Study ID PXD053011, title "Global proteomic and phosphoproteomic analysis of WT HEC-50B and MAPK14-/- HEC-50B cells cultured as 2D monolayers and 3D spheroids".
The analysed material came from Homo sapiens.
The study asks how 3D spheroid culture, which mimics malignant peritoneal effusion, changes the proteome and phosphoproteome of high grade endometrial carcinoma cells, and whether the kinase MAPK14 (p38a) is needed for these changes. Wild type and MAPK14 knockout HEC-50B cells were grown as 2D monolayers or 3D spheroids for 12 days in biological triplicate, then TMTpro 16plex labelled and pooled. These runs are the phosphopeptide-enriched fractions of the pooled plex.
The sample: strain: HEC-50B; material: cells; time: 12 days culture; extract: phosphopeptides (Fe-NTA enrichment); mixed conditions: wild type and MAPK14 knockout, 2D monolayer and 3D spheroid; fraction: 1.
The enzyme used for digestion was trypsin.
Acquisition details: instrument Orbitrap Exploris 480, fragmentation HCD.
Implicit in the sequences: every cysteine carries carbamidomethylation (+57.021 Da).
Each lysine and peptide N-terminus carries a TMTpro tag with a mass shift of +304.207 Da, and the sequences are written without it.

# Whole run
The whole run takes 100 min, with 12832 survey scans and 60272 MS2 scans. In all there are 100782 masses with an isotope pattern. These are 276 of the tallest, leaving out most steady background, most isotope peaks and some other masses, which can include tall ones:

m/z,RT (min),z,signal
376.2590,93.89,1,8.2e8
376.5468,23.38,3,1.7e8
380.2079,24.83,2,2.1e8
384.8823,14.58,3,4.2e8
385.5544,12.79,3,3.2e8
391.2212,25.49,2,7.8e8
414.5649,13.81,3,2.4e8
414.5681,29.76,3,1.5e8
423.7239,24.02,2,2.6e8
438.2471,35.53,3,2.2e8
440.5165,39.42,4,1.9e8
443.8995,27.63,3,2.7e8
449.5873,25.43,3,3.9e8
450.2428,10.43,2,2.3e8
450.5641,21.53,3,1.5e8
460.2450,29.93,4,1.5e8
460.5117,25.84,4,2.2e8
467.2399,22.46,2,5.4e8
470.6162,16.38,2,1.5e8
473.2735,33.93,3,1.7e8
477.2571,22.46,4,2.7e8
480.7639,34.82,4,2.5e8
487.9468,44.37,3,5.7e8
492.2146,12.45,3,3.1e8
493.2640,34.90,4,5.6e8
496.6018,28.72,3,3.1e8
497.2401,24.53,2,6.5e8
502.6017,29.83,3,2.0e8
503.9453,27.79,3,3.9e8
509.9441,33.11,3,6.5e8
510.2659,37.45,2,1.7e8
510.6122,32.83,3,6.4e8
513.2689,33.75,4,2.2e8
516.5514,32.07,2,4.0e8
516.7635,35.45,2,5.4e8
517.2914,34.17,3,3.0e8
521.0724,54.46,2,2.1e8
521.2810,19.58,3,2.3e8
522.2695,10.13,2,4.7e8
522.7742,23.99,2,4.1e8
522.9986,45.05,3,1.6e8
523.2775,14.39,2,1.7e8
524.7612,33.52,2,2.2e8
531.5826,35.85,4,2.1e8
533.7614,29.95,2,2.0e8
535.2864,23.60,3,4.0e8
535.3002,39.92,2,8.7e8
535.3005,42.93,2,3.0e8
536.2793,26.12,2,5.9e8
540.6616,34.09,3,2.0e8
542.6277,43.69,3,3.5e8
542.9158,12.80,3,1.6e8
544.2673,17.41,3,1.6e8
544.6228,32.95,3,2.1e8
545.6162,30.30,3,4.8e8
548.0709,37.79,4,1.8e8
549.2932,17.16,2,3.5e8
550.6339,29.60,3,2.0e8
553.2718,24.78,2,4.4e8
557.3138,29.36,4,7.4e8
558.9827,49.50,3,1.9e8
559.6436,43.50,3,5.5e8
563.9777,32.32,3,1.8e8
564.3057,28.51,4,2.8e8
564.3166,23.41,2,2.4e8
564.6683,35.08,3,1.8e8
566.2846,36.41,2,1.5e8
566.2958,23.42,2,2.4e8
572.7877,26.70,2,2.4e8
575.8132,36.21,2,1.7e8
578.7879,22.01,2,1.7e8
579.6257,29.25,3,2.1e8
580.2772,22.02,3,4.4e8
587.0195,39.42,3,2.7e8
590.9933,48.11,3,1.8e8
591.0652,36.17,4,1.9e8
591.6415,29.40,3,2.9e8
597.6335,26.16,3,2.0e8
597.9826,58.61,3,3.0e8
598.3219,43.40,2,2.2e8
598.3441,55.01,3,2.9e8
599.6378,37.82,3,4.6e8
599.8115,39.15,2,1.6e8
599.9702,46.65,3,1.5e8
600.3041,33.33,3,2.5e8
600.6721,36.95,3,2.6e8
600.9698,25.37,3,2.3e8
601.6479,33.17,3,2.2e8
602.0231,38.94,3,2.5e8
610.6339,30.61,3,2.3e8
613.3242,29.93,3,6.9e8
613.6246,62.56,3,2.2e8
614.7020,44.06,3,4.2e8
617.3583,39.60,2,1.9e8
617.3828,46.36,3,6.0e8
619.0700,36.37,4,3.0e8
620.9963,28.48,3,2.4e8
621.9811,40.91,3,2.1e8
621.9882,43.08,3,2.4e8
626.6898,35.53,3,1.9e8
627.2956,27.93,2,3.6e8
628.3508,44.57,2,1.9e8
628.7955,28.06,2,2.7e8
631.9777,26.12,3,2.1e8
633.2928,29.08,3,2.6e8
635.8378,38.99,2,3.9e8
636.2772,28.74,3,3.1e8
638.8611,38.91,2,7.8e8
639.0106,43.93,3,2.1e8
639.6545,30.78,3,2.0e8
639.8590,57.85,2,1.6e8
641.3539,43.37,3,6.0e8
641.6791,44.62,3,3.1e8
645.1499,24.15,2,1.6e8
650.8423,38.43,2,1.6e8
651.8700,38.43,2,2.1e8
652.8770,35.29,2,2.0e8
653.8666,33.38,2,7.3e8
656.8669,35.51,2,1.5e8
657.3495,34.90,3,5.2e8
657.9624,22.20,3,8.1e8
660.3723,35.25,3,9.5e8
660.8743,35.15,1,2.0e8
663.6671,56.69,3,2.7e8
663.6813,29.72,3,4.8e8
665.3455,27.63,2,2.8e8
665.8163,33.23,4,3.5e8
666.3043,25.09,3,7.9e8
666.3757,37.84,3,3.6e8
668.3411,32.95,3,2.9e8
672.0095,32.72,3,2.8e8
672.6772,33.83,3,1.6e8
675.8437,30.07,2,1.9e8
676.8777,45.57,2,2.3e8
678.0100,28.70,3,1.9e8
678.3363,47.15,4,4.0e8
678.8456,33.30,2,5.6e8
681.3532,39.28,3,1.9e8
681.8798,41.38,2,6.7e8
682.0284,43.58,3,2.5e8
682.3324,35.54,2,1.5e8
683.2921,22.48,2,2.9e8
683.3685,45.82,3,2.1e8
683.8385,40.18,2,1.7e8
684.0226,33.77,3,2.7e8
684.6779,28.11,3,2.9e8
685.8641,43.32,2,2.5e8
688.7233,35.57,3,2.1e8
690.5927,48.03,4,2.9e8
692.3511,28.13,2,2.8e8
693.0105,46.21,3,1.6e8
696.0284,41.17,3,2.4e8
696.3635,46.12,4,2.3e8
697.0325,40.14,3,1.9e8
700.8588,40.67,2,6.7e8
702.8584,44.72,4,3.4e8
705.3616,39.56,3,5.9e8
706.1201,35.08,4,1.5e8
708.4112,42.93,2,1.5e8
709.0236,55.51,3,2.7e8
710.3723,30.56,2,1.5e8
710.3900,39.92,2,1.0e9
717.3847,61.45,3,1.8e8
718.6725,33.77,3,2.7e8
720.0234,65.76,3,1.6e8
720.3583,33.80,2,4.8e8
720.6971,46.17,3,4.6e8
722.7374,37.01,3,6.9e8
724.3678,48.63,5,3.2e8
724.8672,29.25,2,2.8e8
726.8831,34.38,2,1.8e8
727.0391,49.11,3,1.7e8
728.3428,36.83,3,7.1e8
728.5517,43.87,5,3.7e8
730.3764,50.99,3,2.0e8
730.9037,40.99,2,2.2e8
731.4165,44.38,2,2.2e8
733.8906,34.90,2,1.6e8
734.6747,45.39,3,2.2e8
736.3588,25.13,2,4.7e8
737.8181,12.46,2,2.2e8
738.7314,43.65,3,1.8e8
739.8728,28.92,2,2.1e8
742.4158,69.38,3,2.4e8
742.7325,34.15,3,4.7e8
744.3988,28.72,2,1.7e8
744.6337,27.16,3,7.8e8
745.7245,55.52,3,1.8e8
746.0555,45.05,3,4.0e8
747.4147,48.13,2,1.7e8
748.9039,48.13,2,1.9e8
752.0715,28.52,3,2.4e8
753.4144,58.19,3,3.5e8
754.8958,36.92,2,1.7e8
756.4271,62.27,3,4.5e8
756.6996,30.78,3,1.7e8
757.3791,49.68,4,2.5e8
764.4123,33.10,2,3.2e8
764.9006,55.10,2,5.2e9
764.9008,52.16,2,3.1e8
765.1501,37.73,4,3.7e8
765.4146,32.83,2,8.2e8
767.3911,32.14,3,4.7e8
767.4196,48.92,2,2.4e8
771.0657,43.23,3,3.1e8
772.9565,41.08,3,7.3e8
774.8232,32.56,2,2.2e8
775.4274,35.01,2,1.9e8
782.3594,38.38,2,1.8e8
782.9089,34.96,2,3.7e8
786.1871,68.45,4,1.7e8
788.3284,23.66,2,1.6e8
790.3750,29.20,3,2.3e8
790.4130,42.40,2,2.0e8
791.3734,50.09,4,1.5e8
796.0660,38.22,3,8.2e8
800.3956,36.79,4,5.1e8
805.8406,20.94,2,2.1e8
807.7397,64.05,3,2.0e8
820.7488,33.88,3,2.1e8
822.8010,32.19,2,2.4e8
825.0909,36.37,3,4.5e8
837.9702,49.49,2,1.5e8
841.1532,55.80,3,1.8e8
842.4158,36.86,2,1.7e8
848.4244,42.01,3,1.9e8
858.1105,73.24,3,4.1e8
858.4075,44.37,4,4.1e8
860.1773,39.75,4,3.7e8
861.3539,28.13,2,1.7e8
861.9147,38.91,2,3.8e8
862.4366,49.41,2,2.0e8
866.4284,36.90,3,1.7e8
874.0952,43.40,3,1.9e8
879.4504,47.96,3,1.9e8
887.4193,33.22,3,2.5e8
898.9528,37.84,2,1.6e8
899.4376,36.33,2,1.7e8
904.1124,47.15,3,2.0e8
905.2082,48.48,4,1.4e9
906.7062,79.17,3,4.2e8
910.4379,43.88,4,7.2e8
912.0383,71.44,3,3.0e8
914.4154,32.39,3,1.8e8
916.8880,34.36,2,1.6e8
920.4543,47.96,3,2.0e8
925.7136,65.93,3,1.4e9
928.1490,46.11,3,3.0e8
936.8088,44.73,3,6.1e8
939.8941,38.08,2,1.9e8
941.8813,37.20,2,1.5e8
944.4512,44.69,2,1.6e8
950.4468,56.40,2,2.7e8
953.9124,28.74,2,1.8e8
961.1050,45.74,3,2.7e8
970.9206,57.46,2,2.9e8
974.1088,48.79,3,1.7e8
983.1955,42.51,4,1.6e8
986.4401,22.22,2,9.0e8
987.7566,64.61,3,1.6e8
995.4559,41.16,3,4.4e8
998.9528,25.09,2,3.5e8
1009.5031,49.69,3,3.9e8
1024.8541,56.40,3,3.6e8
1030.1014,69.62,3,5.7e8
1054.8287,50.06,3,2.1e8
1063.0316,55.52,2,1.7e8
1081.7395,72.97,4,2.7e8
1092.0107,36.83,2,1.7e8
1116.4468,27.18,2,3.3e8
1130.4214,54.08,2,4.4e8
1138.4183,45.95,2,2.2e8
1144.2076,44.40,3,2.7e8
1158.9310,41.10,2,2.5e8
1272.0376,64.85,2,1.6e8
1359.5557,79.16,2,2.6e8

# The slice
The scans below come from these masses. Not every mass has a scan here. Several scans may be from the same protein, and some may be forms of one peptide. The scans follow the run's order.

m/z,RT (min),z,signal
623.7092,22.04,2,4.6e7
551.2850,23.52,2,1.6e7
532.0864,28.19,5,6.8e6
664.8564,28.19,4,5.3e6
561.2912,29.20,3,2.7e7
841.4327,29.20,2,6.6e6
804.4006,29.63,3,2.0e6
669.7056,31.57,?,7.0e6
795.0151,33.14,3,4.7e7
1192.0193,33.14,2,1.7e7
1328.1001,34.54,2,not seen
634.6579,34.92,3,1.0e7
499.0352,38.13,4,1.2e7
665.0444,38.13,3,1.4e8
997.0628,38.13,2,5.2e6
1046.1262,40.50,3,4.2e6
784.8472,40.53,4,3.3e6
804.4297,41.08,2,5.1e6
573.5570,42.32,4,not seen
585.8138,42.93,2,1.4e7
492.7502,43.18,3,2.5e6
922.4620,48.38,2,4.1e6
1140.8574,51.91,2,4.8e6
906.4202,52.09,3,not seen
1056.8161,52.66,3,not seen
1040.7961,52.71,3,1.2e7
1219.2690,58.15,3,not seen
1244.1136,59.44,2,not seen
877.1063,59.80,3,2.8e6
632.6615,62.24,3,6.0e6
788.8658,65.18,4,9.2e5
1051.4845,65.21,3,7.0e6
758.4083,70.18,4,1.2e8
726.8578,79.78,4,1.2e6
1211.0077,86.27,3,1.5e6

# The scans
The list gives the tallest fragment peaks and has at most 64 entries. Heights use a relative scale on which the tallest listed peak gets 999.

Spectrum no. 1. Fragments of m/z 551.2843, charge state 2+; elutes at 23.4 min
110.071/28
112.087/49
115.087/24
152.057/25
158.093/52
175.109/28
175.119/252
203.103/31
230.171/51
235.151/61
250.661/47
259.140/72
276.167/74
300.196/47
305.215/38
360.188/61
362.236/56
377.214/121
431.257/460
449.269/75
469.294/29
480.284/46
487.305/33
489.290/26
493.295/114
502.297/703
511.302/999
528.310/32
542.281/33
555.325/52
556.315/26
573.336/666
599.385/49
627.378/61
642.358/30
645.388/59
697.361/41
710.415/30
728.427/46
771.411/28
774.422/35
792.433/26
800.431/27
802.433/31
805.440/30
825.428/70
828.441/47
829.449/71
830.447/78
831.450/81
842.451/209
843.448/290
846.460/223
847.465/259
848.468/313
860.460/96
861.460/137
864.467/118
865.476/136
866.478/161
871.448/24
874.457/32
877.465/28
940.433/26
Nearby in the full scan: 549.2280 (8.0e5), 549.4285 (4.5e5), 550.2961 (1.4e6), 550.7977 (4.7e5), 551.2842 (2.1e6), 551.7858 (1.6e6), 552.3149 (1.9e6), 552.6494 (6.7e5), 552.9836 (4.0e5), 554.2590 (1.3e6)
Best match: GS(ph)PVTTR [99%]
Marked peaks: 112.087 = imm. R-NH3 | 158.093 = y1-NH3 | 175.119 = y1 | 259.140 = y2-NH3 | 276.167 = y2 | 305.215 = intact tag | 360.188 = y3-NH3 | 362.236 = b1 | 377.214 = y3 | 431.257 = b2-H3PO4 | 502.297 = precursor-H3PO4++ | 528.310 = b3-H3PO4 | 542.281 = precursor-H2O++ | 555.325 = y5-H2O | 556.315 = y5-NH3 | 573.336 = y5 | 627.378 = b4-H3PO4 | 642.358 = y6-H3PO4 | 728.427 = b5-H3PO4

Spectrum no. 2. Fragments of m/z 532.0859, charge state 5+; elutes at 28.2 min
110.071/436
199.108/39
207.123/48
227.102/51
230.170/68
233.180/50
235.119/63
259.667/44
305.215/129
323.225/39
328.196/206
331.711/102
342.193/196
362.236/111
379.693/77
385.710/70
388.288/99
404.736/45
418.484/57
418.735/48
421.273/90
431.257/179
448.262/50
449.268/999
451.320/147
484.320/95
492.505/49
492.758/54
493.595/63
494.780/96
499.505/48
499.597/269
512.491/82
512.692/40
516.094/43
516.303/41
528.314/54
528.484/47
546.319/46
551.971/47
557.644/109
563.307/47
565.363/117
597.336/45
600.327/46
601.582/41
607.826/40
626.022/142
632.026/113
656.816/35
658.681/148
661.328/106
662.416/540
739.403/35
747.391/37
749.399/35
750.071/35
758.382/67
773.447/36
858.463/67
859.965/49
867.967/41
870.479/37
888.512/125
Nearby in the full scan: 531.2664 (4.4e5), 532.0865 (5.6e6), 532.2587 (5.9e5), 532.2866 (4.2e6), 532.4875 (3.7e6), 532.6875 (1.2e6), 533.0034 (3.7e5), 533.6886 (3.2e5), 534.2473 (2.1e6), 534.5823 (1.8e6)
Best match: GSPHSEGGKRS(ph)PEPNK [95%]; else GSPHS(ph)EGGKRSPEPNK [5%]
The site of the modification is ambiguous.
Marked peaks, taking the likeliest candidate: 110.071 = imm. H | 199.108 = int(PE-CO) | 207.123 = int(PH-CO) | 227.102 = int(PE) | 235.119 = int(PH) | 305.215 = intact tag | 331.711 = y3++ | 342.193 = b4++ | 362.236 = b1 | 385.710 = b5++ | 421.273 = a2 | 431.257 = b2-H2O | 449.268 = b2 | 451.320 = y1 | 512.491 = precursor-H3PO4^5 | 512.692 = precursor-H3PO4^5 isotope | 528.314 = b3-H2O | 528.484 = precursor-H2O^5 | 546.319 = b3 | 565.363 = y2 | 658.681 = y12+++ | 662.416 = y3 | 773.447 = y4-H2O | 870.479 = y10-H2O++ | 888.512 = y5

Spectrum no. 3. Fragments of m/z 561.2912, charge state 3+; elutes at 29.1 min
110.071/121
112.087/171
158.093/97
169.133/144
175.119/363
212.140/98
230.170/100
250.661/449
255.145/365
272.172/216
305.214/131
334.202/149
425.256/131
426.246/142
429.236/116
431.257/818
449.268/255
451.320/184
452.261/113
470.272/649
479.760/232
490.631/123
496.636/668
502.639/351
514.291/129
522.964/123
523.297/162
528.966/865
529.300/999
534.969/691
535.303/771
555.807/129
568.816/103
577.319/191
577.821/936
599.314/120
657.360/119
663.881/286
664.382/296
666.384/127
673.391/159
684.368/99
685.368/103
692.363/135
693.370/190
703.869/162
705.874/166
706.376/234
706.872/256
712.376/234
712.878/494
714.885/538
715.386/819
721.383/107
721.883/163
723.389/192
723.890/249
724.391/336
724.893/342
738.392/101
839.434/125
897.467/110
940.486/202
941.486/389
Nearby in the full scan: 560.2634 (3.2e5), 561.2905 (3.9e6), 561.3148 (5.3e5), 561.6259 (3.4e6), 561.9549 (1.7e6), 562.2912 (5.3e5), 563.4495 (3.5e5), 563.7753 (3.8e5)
Best match: GS(ph)PVTTREPTPR [90%]
Marked peaks: 112.087 = imm. R-NH3 | 158.093 = y1-NH3 | 175.119 = y1 | 255.145 = y2-NH3 | 272.172 = y2 | 305.214 = intact tag | 431.257 = b2-H3PO4 | 452.261 = y4-H2O | 470.272 = y4 | 577.319 = y10++ | 599.314 = y5 | 738.392 = y6-NH3 | 839.434 = y7-NH3 | 940.486 = y8-NH3

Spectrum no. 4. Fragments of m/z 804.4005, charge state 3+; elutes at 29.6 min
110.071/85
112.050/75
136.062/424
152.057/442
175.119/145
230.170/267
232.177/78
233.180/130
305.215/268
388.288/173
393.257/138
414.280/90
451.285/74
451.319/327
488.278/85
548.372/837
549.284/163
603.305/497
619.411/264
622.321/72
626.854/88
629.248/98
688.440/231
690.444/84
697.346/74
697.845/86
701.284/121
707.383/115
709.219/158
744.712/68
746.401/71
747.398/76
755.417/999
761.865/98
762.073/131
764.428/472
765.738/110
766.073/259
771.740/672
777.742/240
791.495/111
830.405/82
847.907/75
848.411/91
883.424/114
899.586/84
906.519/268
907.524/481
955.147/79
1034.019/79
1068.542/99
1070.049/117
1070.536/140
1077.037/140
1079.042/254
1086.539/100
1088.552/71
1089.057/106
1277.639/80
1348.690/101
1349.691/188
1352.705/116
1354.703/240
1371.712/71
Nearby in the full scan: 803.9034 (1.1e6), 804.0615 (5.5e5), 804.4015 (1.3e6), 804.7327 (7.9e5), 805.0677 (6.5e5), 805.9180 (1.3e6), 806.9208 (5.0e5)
Best match: EDGRS(ph)SSGPPHETAAPK [35%]; else EDGRSSS(ph)GPPHETAAPK [30%]; else EDGRSS(ph)SGPPHETAAPK [25%]
The site of the modification is ambiguous.
Marked peaks, taking the likeliest candidate: 110.071 = imm. H | 305.215 = intact tag | 451.319 = y1 | 548.372 = y2 | 549.284 = b2 | 619.411 = y3 | 690.444 = y4 | 697.346 = b11-H3PO4++ | 697.845 = b11-H3PO4++ isotope | 761.865 = b12-H3PO4++ | 771.740 = precursor-H3PO4+++ | 791.495 = y5 | 847.907 = b14-H3PO4++ | 848.411 = b14-H3PO4++ isotope | 883.424 = b15-H3PO4++

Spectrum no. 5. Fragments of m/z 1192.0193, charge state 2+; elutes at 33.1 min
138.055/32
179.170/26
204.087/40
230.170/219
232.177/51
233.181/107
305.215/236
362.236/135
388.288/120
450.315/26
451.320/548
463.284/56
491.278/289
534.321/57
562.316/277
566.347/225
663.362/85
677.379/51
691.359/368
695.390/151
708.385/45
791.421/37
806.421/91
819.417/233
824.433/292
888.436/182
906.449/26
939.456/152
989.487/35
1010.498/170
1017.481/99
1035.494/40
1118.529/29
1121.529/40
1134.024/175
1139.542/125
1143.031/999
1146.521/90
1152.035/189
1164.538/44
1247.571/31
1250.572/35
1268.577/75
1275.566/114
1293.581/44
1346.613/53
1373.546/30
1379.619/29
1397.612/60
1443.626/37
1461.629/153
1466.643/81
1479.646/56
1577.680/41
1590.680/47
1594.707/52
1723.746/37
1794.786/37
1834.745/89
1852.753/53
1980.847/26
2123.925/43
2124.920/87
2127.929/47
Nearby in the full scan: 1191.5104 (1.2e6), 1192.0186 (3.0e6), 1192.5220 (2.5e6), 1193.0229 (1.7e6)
Best match: GEAEQS(ph)EEEADEEDK [99%]
Marked peaks: 305.215 = intact tag | 362.236 = b1 | 451.320 = y1 | 463.284 = a2 | 491.278 = b2 | 534.321 = a3 | 562.316 = b3 | 566.347 = y2 | 663.362 = a4 | 677.379 = y3-H2O | 691.359 = b4 | 695.390 = y3 | 791.421 = a5 | 806.421 = y4-H2O | 819.417 = b5 | 824.433 = y4 | 888.436 = b6-H3PO4 | 939.456 = y5 | 1010.498 = y6 | 1017.481 = b7-H3PO4 | 1121.529 = y7-H2O | 1139.542 = y7 | 1143.031 = precursor-H3PO4++ | 1146.521 = b8-H3PO4 | 1250.572 = y8-H2O | 1268.577 = y8 | 1275.566 = b9-H3PO4 | 1346.613 = b10-H3PO4 | 1373.546 = b9 | 1379.619 = y9-H2O | 1397.612 = y9 | 1461.629 = b11-H3PO4 | 1466.643 = y10-H3PO4 | 1590.680 = b12-H3PO4 | 1594.707 = y11-H3PO4 | 1723.746 = y12-H3PO4 | 1794.786 = y13-H3PO4 | 1834.745 = b14-H3PO4

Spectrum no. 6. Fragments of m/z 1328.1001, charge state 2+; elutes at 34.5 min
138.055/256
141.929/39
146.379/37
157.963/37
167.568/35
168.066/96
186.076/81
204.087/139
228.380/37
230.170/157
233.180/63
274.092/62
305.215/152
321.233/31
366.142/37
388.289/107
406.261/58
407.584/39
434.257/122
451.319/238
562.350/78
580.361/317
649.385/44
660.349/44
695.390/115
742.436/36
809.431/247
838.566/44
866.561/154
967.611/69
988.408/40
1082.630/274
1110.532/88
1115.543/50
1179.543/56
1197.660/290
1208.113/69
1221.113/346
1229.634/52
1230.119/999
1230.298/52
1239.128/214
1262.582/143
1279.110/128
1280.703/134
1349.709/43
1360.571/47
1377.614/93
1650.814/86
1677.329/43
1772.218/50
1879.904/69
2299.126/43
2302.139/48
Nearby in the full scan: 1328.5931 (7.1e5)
Best match: EKTDDT(ph)S(ph)GEDNDEK [99%]
Marked peaks: 305.215 = intact tag | 406.261 = a1 | 434.257 = b1 | 451.319 = y1 | 562.350 = y2-H2O | 580.361 = y2 | 649.385 = int(KTD) | 695.390 = y3 | 809.431 = y4 | 838.566 = a2 | 866.561 = b2 | 967.611 = b3 | 1082.630 = b4 | 1110.532 = y7 | 1179.543 = y8-H3PO4 | 1197.660 = b5 | 1279.110 = precursor-H3PO4++ | 1280.703 = b6-H3PO4 | 1360.571 = y9-H3PO4

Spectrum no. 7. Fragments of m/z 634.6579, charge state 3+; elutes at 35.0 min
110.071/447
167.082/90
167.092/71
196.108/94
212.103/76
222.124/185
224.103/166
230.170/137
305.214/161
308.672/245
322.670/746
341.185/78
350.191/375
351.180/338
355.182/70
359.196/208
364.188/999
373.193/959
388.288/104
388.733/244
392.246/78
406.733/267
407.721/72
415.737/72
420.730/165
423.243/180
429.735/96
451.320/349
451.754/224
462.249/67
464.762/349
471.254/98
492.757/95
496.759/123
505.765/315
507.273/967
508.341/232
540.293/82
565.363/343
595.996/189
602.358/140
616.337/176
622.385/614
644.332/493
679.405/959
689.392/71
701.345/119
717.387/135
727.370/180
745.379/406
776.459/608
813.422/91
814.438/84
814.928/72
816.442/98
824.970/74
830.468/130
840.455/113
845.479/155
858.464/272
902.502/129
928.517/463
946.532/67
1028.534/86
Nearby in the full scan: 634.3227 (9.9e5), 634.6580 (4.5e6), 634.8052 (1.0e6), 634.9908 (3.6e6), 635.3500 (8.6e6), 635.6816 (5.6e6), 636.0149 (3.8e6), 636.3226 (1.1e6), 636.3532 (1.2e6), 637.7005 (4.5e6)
Best match: SDHTLTS(ph)PGGGGK [85%]; else SDHTLT(ph)SPGGGGK [10%]
The site of the modification is ambiguous.
Marked peaks, taking the likeliest candidate: 110.071 = imm. H | 212.103 = int(PGG) | 305.214 = intact tag | 322.670 = b3++ | 364.188 = b4-H2O++ | 373.193 = b4++ | 388.733 = y6++ | 392.246 = b1 | 420.730 = b5-H2O++ | 423.243 = y7-H3PO4++ | 429.735 = b5++ | 451.320 = y1 | 471.254 = b6-H2O++ | 507.273 = b2 | 508.341 = y2 | 565.363 = y3 | 616.337 = a3 | 622.385 = y4 | 644.332 = b3 | 679.405 = y5 | 717.387 = a4 | 727.370 = b4-H2O | 745.379 = b4 | 776.459 = y6 | 830.468 = a5 | 840.455 = b5-H2O | 845.479 = y7-H3PO4 | 858.464 = b5 | 946.532 = y8-H3PO4 | 1028.534 = b7-H3PO4

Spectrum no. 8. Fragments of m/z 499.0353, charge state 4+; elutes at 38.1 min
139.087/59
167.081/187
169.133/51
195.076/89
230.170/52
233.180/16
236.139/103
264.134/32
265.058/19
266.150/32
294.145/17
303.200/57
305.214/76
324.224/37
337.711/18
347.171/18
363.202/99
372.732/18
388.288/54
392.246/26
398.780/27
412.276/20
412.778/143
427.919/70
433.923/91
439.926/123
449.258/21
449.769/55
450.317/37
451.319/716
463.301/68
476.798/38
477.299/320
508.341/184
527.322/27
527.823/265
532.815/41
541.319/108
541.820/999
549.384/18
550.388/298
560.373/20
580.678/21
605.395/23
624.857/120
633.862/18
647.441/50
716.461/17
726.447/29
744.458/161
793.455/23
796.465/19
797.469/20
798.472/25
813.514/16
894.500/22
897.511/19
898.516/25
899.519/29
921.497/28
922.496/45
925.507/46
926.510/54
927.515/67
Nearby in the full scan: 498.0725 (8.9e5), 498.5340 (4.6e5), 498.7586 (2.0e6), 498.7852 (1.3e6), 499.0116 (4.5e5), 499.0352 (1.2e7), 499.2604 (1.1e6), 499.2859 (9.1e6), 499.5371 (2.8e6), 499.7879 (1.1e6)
Best match: SKEEPS(ph)PVK [99%]
Marked peaks: 265.058 = int(PS(ph)) | 305.214 = intact tag | 324.224 = y3++ | 392.246 = b1 | 412.778 = b2++ | 451.319 = y1 | 477.299 = b3++ | 532.815 = b4-H2O++ | 541.820 = b4++ | 550.388 = y2 | 624.857 = b6-H3PO4++ | 647.441 = y3 | 716.461 = y4-H3PO4 | 813.514 = y5-H3PO4

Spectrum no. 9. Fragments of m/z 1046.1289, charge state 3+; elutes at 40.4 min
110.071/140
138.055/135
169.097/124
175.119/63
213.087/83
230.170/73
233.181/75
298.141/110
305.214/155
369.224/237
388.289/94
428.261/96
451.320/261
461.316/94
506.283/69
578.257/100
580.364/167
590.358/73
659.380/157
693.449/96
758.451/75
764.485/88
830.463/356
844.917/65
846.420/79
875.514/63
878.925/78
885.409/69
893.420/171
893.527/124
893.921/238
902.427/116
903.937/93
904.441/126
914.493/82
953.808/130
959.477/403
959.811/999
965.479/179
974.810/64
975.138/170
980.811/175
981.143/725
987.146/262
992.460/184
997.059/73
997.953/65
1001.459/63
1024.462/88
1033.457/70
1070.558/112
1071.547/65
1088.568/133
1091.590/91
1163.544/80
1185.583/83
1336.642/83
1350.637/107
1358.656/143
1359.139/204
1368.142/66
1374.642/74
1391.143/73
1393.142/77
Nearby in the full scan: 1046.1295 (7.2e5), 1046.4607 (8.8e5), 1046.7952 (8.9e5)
Best match: RES(ph)VAS(ph)GDDRAEEDM(ox)DEAIEK [90%]
Marked peaks: 305.214 = intact tag | 451.320 = y1 | 461.316 = b1 | 580.364 = y2 | 590.358 = b2 | 659.380 = b3-H3PO4 | 693.449 = y3 | 758.451 = b4-H3PO4 | 764.485 = y4 | 875.514 = y5-H2O | 893.527 = y5 | 1091.590 = y7-CH4SO

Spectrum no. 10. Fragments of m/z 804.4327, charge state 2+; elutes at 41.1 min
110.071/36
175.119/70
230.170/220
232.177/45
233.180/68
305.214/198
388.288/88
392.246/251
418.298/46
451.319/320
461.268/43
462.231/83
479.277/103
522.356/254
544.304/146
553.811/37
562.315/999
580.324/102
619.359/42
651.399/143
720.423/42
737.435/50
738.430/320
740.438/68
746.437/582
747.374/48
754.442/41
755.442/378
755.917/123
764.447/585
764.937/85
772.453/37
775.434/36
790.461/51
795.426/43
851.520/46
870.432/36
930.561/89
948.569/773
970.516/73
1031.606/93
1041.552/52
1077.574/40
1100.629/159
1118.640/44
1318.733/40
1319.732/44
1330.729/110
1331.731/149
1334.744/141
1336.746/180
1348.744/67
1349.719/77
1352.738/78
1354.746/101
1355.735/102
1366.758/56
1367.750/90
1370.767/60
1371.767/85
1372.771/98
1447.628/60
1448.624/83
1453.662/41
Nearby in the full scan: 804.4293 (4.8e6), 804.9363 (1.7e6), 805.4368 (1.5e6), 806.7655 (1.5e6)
Best match: SST(ph)PLSEAK [98%]
Marked peaks: 305.214 = intact tag | 392.246 = b1 | 451.319 = y1 | 461.268 = b2-H2O | 479.277 = b2 | 522.356 = y2 | 562.315 = b3-H3PO4 | 651.399 = y3 | 720.423 = y4-H2O | 738.430 = y4 | 755.442 = precursor-H3PO4++ | 772.453 = b5-H3PO4 | 795.426 = precursor-H2O++ | 851.520 = y5 | 870.432 = b5 | 930.561 = y6-H2O | 948.569 = y6 | 1031.606 = y7-H3PO4 | 1118.640 = y8-H3PO4

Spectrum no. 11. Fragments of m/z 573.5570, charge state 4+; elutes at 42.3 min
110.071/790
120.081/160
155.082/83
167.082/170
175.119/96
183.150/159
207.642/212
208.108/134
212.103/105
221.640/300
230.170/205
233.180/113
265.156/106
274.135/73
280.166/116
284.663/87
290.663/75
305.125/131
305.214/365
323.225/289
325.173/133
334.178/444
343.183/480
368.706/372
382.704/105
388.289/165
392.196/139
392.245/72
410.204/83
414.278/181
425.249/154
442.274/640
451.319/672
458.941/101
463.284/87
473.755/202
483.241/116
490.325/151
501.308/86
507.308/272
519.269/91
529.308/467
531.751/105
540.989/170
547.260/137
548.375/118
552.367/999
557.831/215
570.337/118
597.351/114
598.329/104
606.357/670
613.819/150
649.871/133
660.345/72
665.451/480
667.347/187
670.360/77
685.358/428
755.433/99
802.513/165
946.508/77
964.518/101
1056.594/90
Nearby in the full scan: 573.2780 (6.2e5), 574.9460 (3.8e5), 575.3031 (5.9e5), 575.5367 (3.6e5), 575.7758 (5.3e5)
Best match: HSSS(ph)PLSPGGPTHLTK [80%]; else HSS(ph)SPLSPGGPTHLTK [15%]
The site of the modification is ambiguous.
Marked peaks, taking the likeliest candidate: 110.071 = imm. H | 155.082 = int(PG) | 212.103 = int(PGG) | 221.640 = b1++ | 265.156 = b2++ | 305.214 = intact tag | 343.183 = b4-H3PO4++ | 410.204 = int(PGGPT) | 414.278 = a1 | 442.274 = b1 | 451.319 = y1 | 501.308 = a2 | 529.308 = b2 | 531.751 = b7-H2O++ | 547.260 = int(PGGPTH) | 552.367 = y2 | 557.831 = y8++ | 597.351 = y9-H2O++ | 598.329 = b3-H2O | 606.357 = y9++ | 649.871 = y10++ | 665.451 = y3 | 685.358 = b4-H3PO4 | 802.513 = y4

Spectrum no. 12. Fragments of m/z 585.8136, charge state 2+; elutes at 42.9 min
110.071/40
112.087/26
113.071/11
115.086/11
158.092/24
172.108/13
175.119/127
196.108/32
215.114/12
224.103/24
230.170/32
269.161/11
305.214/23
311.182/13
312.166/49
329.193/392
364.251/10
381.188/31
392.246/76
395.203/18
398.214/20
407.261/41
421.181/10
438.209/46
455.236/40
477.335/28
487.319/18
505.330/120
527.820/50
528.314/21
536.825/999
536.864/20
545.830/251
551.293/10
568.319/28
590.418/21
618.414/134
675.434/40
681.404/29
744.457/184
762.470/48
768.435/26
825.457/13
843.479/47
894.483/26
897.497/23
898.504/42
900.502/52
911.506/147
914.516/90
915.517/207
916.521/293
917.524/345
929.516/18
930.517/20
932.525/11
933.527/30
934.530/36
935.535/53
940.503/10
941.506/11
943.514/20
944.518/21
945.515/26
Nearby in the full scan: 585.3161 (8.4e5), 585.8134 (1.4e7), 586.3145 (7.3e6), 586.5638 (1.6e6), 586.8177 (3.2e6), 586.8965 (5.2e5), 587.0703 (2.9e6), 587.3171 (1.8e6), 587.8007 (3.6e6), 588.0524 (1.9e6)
Best match: SLIGS(ph)PGR [99%]
Marked peaks: 112.087 = imm. R-NH3 | 158.092 = y1-NH3 | 175.119 = y1 | 215.114 = y2-NH3 | 305.214 = intact tag | 311.182 = y3-H2O | 312.166 = y3-NH3 | 329.193 = y3 | 364.251 = a1 | 381.188 = y7-H2O++ | 392.246 = b1 | 398.214 = y4-H3PO4 | 455.236 = y5-H3PO4 | 477.335 = a2 | 487.319 = b2-H2O | 505.330 = b2 | 536.825 = precursor-H3PO4++ | 568.319 = y6-H3PO4 | 590.418 = a3 | 618.414 = b3 | 675.434 = b4 | 681.404 = y7-H3PO4 | 744.457 = b5-H3PO4

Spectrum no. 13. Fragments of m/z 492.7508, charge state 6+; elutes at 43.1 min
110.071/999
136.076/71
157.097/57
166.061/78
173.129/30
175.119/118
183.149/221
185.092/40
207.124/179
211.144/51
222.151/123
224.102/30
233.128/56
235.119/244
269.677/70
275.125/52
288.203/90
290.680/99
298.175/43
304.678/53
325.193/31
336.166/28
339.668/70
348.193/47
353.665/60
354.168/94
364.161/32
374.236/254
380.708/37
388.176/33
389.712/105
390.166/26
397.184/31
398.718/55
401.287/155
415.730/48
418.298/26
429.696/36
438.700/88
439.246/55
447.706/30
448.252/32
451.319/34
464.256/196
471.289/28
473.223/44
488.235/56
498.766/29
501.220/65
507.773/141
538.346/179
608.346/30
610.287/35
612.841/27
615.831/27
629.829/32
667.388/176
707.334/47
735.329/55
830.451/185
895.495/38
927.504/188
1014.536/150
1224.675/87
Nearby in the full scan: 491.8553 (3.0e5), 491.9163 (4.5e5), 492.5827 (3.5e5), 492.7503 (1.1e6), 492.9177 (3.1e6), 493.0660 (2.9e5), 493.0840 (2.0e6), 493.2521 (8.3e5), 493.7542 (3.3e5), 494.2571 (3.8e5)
Best match: S(ph)PHSTVPEHHPHPISPYEHLLR [99%]
Marked peaks: 110.071 = imm. H | 136.076 = imm. Y | 157.097 = int(SP-CO) | 175.119 = y1 | 183.149 = int(PI-CO) | 185.092 = int(SP) | 207.124 = int(PH-CO) | 211.144 = int(PI) | 235.119 = int(PH) | 269.677 = y4++ | 275.125 = int(HH) | 288.203 = y2 | 298.175 = int(TVP) | 304.678 = b3-H3PO4++ | 325.193 = y5-H2O++ | 348.193 = b4-H3PO4++ | 353.665 = b3++ | 364.161 = int(PEH) | 388.176 = b4-H2O++ | 390.166 = int(PYE) | 397.184 = b4++ | 398.718 = b5-H3PO4++ | 401.287 = y3 | 415.730 = y6++ | 438.700 = b5-H2O++ | 447.706 = b5++ | 448.252 = b6-H3PO4++ | 464.256 = y7++ | 471.289 = b2-H3PO4 | 488.235 = b6-H2O++ | 498.766 = y8-H2O++ | 501.220 = int(PEHH) | 507.773 = y8++ | 538.346 = y4 | 608.346 = b3-H3PO4 | 610.287 = b8++ | 612.841 = y10++ | 629.829 = b9-H3PO4++ | 667.388 = y5 | 735.329 = int(PEHHPH) | 830.451 = y6 | 895.495 = b6-H3PO4 | 927.504 = y7 | 1014.536 = y8 | 1224.675 = y10

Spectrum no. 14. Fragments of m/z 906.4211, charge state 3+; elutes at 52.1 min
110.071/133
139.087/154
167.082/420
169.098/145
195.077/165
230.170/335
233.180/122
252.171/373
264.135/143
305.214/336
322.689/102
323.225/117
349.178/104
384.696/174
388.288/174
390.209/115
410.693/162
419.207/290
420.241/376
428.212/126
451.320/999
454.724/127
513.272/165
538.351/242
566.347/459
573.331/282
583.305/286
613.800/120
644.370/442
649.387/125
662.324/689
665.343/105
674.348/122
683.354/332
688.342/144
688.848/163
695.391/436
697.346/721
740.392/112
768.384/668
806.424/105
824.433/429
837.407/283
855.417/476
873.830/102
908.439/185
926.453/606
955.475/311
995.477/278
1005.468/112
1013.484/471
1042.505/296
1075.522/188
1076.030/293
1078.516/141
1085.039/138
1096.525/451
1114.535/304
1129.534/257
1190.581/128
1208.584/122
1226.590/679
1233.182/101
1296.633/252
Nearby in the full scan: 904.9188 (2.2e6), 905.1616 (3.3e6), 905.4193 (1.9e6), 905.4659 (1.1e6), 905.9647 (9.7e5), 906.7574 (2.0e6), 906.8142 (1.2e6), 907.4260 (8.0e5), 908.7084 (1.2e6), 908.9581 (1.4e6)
Best match: DYNASASTIS(ph)PPSSMEEDK [98%]
Marked peaks: 305.214 = intact tag | 420.241 = b1 | 451.320 = y1 | 566.347 = y2 | 583.305 = b2 | 613.800 = y8++ | 662.324 = y9++ | 695.391 = y3 | 697.346 = b3 | 740.392 = a4 | 768.384 = b4 | 806.424 = y4-H2O | 824.433 = y4 | 837.407 = b5-H2O | 855.417 = b5 | 908.439 = b6-H2O | 926.453 = b6 | 955.475 = y5 | 995.477 = b7-H2O | 1013.484 = b7 | 1042.505 = y6 | 1096.525 = b8-H2O | 1114.535 = b8 | 1129.534 = y7 | 1208.584 = y8-H2O | 1226.590 = y8 | 1296.633 = b10-H3PO4

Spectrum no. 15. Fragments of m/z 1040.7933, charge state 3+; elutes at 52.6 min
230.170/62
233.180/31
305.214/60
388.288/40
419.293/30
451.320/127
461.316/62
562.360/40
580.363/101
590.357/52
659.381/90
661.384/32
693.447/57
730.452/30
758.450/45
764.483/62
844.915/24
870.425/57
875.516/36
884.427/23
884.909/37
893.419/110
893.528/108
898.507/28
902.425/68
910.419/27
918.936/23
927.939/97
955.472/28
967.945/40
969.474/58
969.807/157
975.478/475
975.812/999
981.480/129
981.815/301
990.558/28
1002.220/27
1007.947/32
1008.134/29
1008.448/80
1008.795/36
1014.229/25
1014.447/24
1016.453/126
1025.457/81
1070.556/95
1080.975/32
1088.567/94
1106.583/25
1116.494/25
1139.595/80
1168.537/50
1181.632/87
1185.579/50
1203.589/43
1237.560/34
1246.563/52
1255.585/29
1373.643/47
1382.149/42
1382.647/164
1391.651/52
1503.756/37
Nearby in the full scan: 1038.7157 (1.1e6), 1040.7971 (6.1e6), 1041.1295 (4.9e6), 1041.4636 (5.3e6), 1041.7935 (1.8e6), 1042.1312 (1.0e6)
Relative to scan 9, the neutral mass is about 16.01 Da lighter. Shared peaks include that scan's b1, b2, y1, y2, y3, y4 and y5.
Best match: RES(ph)VAS(ph)GDDRAEEDMDEAIEK [99%]
Marked peaks: 305.214 = intact tag | 451.320 = y1 | 461.316 = b1 | 562.360 = a2 | 580.363 = y2 | 590.357 = b2 | 659.381 = b3-H3PO4 | 693.447 = y3 | 758.450 = b4-H3PO4 | 764.483 = y4 | 870.425 = y12++ | 875.516 = y5-H2O | 893.528 = y5 | 918.936 = y13-H2O++ | 927.939 = y13++ | 1008.134 = precursor-H3PO4+++ | 1139.595 = y7 | 1168.537 = b8-H3PO4

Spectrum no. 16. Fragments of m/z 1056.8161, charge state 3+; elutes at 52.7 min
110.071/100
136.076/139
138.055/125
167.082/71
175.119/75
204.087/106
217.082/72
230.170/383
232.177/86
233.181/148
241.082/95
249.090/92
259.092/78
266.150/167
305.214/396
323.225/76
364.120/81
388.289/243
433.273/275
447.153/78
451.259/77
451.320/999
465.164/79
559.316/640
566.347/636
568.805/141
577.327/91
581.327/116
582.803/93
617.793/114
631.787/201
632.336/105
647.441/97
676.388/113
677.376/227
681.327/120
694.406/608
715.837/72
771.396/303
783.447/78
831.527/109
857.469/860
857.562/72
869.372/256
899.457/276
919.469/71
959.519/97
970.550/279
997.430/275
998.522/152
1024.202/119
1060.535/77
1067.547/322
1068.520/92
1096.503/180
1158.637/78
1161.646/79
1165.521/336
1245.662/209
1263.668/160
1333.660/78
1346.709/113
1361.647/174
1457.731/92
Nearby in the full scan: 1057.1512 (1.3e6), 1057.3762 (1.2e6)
Best match: QGS(ph)PDQVS(ph)PVSEM(ox)TSTSLYQDK [99%]
Marked peaks: 136.076 = imm. Y | 217.082 = int(SE) | 249.090 = int(M(ox)T) | 305.214 = intact tag | 364.120 = int(SEM(ox)) | 433.273 = b1 | 451.320 = y1 | 465.164 = int(SEM(ox)T) | 559.316 = b3-H3PO4 | 566.347 = y2 | 677.376 = y3-NH3 | 694.406 = y3 | 771.396 = b5-H3PO4 | 857.469 = y4 | 869.372 = b5 | 899.457 = b6-H3PO4 | 970.550 = y5 | 997.430 = b6 | 998.522 = b7-H3PO4 | 1096.503 = b7 | 1158.637 = y7 | 1165.521 = b8-H3PO4 | 1245.662 = y8 | 1346.709 = y9 | 1361.647 = b10-H3PO4

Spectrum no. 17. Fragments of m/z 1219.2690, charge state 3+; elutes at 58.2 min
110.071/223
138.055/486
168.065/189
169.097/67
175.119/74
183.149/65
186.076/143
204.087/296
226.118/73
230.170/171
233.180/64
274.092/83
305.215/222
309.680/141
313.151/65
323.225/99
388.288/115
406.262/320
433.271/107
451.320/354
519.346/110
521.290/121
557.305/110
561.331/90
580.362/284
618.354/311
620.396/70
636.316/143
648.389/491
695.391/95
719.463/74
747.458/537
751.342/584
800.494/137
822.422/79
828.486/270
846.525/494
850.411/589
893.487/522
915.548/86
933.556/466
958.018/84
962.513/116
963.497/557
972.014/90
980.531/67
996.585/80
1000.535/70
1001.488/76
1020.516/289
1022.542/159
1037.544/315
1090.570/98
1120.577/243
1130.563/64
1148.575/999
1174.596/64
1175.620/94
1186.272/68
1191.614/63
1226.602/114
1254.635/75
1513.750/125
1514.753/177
Best match: TLEVVSPSQSVTGSAGHTPYYQS(ph)PTDEK via the M+2 peak [85%]
Marked peaks: 110.071 = imm. H | 305.215 = intact tag | 313.151 = int(PSQ) | 406.262 = b1 | 451.320 = y1 | 519.346 = b2 | 580.362 = y2 | 620.396 = a3 | 648.389 = b3 | 695.391 = y3 | 719.463 = a4 | 747.458 = b4 | 846.525 = b5 | 893.487 = y5 | 915.548 = b6-H2O | 933.556 = b6 | 962.513 = y6-H3PO4 | 1090.570 = y7-H3PO4 | 1513.750 = y10-H3PO4 | 1514.753 = y10-H3PO4 isotope

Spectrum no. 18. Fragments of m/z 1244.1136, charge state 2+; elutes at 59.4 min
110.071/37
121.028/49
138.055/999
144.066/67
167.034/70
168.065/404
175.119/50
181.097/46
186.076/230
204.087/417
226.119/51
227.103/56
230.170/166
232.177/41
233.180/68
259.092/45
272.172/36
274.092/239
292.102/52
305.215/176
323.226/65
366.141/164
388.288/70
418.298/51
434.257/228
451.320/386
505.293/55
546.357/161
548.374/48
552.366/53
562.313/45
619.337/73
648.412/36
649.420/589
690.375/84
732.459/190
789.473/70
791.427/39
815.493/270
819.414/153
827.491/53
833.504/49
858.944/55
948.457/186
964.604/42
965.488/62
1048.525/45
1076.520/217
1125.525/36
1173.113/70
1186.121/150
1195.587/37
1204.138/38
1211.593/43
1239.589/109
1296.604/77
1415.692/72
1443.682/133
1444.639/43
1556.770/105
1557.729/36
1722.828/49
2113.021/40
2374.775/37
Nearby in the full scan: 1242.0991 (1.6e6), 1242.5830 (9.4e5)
Best match: EAGGAEEQYGFLTT(ph)PTK [98%]
Marked peaks: 305.215 = intact tag | 434.257 = b1 | 451.320 = y1 | 505.293 = b2 | 552.366 = y2 | 562.313 = b3 | 619.337 = b4 | 649.420 = y3 | 690.375 = b5 | 732.459 = y4-H3PO4 | 791.427 = a6 | 819.414 = b6 | 833.504 = y5-H3PO4 | 948.457 = b7 | 1048.525 = a8 | 1076.520 = b8 | 1211.593 = a9 | 1239.589 = b9 | 1296.604 = b10 | 1443.682 = b11 | 1556.770 = b12

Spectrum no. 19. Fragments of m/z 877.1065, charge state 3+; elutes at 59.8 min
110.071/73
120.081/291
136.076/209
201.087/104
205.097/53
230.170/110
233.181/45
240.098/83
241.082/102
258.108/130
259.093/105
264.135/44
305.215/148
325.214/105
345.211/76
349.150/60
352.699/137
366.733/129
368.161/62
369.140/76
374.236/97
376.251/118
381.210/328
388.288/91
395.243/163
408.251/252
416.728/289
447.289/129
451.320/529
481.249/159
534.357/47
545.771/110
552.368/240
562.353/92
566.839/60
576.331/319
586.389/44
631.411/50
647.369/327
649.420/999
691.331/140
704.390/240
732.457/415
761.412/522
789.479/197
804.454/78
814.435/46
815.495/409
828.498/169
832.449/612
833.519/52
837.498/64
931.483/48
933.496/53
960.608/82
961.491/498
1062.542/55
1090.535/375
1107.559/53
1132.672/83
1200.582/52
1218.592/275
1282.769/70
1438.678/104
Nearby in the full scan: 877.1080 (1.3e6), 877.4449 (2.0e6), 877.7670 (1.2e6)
Against scan 18, the neutral mass is about 142.09 Da heavier. Shared peaks include that scan's y1, y2 and y3. Moved by the same mass: that scan's b1 to 576.331 (b3 here), b2 to 647.369 (b4 here), b3 to 704.390 (b5 here), b4 to 761.412 (b6 here), b5 to 832.449 (b7 here).
Best match: AAEAGGAEEQYGFLTT(ph)PTK [99%]
Marked peaks: 120.081 = imm. F | 136.076 = imm. Y | 201.087 = int(AE) | 205.097 = int(GF) | 240.098 = int(EQ-H2O) | 241.082 = int(EE-H2O) | 258.108 = int(EQ) | 259.093 = int(EE) | 305.215 = intact tag | 325.214 = y3++ | 349.150 = int(QYG) | 366.733 = y4-H3PO4++ | 368.161 = int(YGF) | 376.251 = b1 | 447.289 = b2 | 451.320 = y1 | 534.357 = y2-H2O | 552.368 = y2 | 576.331 = b3 | 631.411 = y3-H2O | 647.369 = b4 | 649.420 = y3 | 704.390 = b5 | 732.457 = y4-H3PO4 | 761.412 = b6 | 804.454 = a7 | 814.435 = b7-H2O | 832.449 = b7 | 931.483 = y5 | 933.496 = a8 | 961.491 = b8 | 1062.542 = a9 | 1090.535 = b9 | 1200.582 = b10-H2O | 1218.592 = b10 | 1438.678 = b12

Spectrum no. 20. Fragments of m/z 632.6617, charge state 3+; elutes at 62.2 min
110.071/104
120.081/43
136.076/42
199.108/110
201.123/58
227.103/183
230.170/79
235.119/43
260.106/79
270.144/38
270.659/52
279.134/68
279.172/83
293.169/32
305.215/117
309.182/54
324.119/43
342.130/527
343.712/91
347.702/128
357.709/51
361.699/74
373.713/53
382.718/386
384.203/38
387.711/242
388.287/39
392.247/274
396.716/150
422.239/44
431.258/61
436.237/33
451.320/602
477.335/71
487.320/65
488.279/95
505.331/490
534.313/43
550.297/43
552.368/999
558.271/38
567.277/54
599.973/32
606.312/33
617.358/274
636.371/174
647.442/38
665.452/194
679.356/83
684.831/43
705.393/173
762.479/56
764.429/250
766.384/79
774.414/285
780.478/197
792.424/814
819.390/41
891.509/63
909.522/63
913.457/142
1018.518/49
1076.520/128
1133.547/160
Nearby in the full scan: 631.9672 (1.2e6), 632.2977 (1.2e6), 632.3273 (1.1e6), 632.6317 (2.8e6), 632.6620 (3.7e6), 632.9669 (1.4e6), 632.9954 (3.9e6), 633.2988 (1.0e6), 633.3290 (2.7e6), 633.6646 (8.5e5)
Best match: SLMS(ph)SPEDLTK [60%]; else SLMSS(ph)PEDLTK [40%]
The site of the modification is ambiguous.
Marked peaks, taking the likeliest candidate: 199.108 = int(PE-CO) | 227.103 = int(PE) | 305.215 = intact tag | 324.119 = int(PED-H2O) | 342.130 = int(PED) | 392.247 = b1 | 451.320 = y1 | 477.335 = a2 | 487.320 = b2-H2O | 505.331 = b2 | 552.368 = y2 | 636.371 = b3 | 647.442 = y3-H2O | 665.452 = y3 | 705.393 = b4-H3PO4 | 780.478 = y4 | 792.424 = b5-H3PO4 | 891.509 = y5-H2O | 909.522 = y5 | 1018.518 = b7-H3PO4 | 1133.547 = b8-H3PO4

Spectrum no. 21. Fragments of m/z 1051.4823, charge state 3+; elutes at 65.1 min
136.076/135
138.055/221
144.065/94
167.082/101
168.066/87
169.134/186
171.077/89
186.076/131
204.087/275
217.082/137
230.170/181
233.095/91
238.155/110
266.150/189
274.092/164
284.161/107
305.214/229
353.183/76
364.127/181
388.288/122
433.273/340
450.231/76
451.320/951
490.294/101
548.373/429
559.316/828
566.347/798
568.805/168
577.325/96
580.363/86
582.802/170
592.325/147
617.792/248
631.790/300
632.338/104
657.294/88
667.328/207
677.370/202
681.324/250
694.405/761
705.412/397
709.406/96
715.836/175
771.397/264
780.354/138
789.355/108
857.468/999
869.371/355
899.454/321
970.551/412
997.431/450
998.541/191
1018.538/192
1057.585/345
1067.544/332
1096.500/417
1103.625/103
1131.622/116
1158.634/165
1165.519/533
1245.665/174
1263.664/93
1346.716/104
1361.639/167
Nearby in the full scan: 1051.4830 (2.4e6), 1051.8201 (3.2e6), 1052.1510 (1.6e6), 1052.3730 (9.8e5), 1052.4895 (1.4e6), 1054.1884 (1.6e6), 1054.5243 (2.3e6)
Relative to scan 16, the neutral mass is about 16.00 Da lighter. Shared peaks include scan 16's y1, y2, y3, y4, y5, y7, y8 and y9.
Best match: QGS(ph)PDQVS(ph)PVSEMTSTSLYQDK [99%]
Marked peaks: 136.076 = imm. Y | 217.082 = int(SE) | 233.095 = int(MT) | 266.150 = int(PVS-H2O) | 284.161 = int(PVS) | 305.214 = intact tag | 364.127 = int(VS(ph)P) | 433.273 = b1 | 451.320 = y1 | 490.294 = b2 | 559.316 = b3-H3PO4 | 566.347 = y2 | 657.294 = b3 | 694.405 = y3 | 771.397 = b5-H3PO4 | 857.468 = y4 | 869.371 = b5 | 899.454 = b6-H3PO4 | 970.551 = y5 | 997.431 = b6 | 1057.585 = y6 | 1096.500 = b7 | 1158.634 = y7 | 1165.519 = b8-H3PO4 | 1245.665 = y8 | 1346.716 = y9 | 1361.639 = b10-H3PO4

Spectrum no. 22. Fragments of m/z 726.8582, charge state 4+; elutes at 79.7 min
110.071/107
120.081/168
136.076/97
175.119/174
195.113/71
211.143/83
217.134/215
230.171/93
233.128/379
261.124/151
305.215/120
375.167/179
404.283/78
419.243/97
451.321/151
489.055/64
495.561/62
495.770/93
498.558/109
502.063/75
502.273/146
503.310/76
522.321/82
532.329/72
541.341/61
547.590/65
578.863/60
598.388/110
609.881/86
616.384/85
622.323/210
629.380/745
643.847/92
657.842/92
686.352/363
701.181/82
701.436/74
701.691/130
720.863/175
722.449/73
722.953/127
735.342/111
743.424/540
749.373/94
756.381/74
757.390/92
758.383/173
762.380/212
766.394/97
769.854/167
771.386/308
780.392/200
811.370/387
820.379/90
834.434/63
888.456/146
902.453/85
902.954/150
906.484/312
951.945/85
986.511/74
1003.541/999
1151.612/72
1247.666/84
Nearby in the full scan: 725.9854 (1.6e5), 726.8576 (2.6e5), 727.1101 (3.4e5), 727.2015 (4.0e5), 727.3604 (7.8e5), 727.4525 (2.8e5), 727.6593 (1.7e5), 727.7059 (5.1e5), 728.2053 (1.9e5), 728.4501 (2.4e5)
Best match: VWEDRPSS(ph)AGSTPFPYNPLIMR [50%]; else VWEDRPS(ph)SAGSTPFPYNPLIMR [45%]
The site of the modification is ambiguous.
Marked peaks, taking the likeliest candidate: 120.081 = imm. F | 136.076 = imm. Y | 175.119 = y1 | 211.143 = int(PL) | 233.128 = int(PY-CO) | 261.124 = int(PY) | 305.215 = intact tag | 375.167 = int(PYN) | 404.283 = b1 | 419.243 = y3 | 495.770 = b5++ | 502.273 = y8++ | 532.329 = y4 | 622.323 = b8-H3PO4++ | 629.380 = y5 | 657.842 = b9-H3PO4++ | 686.352 = b10-H3PO4++ | 735.342 = b10++ | 743.424 = y6 | 769.854 = b11-H2O++ | 780.392 = b12-H3PO4++ | 820.379 = b12-H2O++ | 834.434 = b4 | 902.453 = b14-H3PO4++ | 902.954 = b14-H3PO4++ isotope | 906.484 = y7 | 986.511 = y8-NH3 | 1003.541 = y8 | 1247.666 = y10

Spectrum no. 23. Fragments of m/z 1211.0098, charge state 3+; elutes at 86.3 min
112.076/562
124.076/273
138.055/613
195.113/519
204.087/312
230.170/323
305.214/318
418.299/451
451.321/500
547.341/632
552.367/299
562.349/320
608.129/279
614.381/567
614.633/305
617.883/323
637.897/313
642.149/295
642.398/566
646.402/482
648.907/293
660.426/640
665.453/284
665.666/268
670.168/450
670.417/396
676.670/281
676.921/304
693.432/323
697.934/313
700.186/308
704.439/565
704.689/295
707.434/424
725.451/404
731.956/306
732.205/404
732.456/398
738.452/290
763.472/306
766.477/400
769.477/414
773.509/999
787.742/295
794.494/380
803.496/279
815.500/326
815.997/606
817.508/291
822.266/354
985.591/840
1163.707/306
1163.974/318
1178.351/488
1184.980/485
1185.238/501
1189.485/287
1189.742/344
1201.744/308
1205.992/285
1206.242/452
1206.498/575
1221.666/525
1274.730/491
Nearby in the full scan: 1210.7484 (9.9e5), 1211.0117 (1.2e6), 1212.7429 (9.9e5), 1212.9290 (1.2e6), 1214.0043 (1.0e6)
Best match: LELLPDPLLRPS(ph)PLLATGQPAGSEDLTK via the M+1 peak [85%]
Marked peaks: 305.214 = intact tag | 418.299 = b1 | 451.321 = y1 | 547.341 = b2 | 552.367 = y2 | 660.426 = b3 | 665.453 = y3 | 773.509 = b4 | 815.997 = b12-H3PO4++ | 985.591 = b6 | 1221.666 = y9

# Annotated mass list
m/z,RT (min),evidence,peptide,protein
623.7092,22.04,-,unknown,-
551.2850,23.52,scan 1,GS(ph)PVTTR,NCOR2
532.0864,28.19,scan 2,GSPHSEGGKRS(ph)PEPNK (site uncertain),NCOR2
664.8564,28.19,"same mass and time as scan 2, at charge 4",GSPHSEGGKRS(ph)PEPNK (site uncertain),NCOR2
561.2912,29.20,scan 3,GS(ph)PVTTREPTPR,NCOR2
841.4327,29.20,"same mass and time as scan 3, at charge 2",GS(ph)PVTTREPTPR,NCOR2
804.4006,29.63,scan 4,EDGRS(ph)SSGPPHETAAPK (site uncertain),NCOR2
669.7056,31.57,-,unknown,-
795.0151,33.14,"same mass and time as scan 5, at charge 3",GEAEQS(ph)EEEADEEDK,MAP1B
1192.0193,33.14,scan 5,GEAEQS(ph)EEEADEEDK,MAP1B
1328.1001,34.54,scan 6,EKTDDT(ph)S(ph)GEDNDEK,NCOR2
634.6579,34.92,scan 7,SDHTLTS(ph)PGGGGK (site uncertain),NCOR2
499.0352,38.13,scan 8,SKEEPS(ph)PVK,MAP1B
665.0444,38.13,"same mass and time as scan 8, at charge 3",SKEEPS(ph)PVK,MAP1B
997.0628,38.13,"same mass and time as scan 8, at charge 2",SKEEPS(ph)PVK,MAP1B
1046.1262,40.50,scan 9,RES(ph)VAS(ph)GDDRAEEDM(ox)DEAIEK,MAP1B
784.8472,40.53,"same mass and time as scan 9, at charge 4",RES(ph)VAS(ph)GDDRAEEDM(ox)DEAIEK,MAP1B
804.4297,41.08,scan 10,SST(ph)PLSEAK,MAP1B
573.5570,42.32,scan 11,HSSS(ph)PLSPGGPTHLTK (site uncertain),NCOR2
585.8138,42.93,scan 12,SLIGS(ph)PGR,NCOR2
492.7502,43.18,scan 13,S(ph)PHSTVPEHHPHPISPYEHLLR,NCOR2
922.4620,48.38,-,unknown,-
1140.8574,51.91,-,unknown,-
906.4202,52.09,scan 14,DYNASASTIS(ph)PPSSMEEDK,MAP1B
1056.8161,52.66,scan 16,QGS(ph)PDQVS(ph)PVSEM(ox)TSTSLYQDK,MAP1B
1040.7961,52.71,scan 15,RES(ph)VAS(ph)GDDRAEEDMDEAIEK,MAP1B
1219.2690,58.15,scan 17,TLEVVSPSQSVTGSAGHTPYYQS(ph)PTDEK via the M+2 peak,MAP1B
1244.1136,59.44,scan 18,EAGGAEEQYGFLTT(ph)PTK,MAP1B
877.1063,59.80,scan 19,AAEAGGAEEQYGFLTT(ph)PTK,MAP1B
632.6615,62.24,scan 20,SLMS(ph)SPEDLTK (site uncertain),MAP1B
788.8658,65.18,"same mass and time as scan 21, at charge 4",QGS(ph)PDQVS(ph)PVSEMTSTSLYQDK,MAP1B
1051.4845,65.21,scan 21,QGS(ph)PDQVS(ph)PVSEMTSTSLYQDK,MAP1B
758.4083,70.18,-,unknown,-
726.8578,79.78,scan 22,VWEDRPSS(ph)AGSTPFPYNPLIMR (site uncertain),NCOR2
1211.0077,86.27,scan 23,LELLPDPLLRPS(ph)PLLATGQPAGSEDLTK via the M+1 peak,NCOR2

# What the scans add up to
- Scans 1, 2, 3, 4, 6, 7, 11, 12, 13, 22 and 23: 11 peptides of Nuclear receptor corepressor 2 (NCOR2, Q9Y618). These scans cover residues 110-137, 548-561, 1292-1308, 1475-1482, 1557-1568, 1595-1616, 1772-1787, 2193-2208, 2387-2399 and 2446-2467 of its 2514 residues.
- Scans 5, 8, 9, 10, 14, 15, 16, 17, 18, 19, 20 and 21: 10 peptides of Microtubule-associated protein 1B (MAP1B, P46821). These scans cover residues 609-617, 742-750, 828-838, 990-1025, 1052-1070, 1199-1217, 1317-1344 and 1436-1457 of its 2468 residues.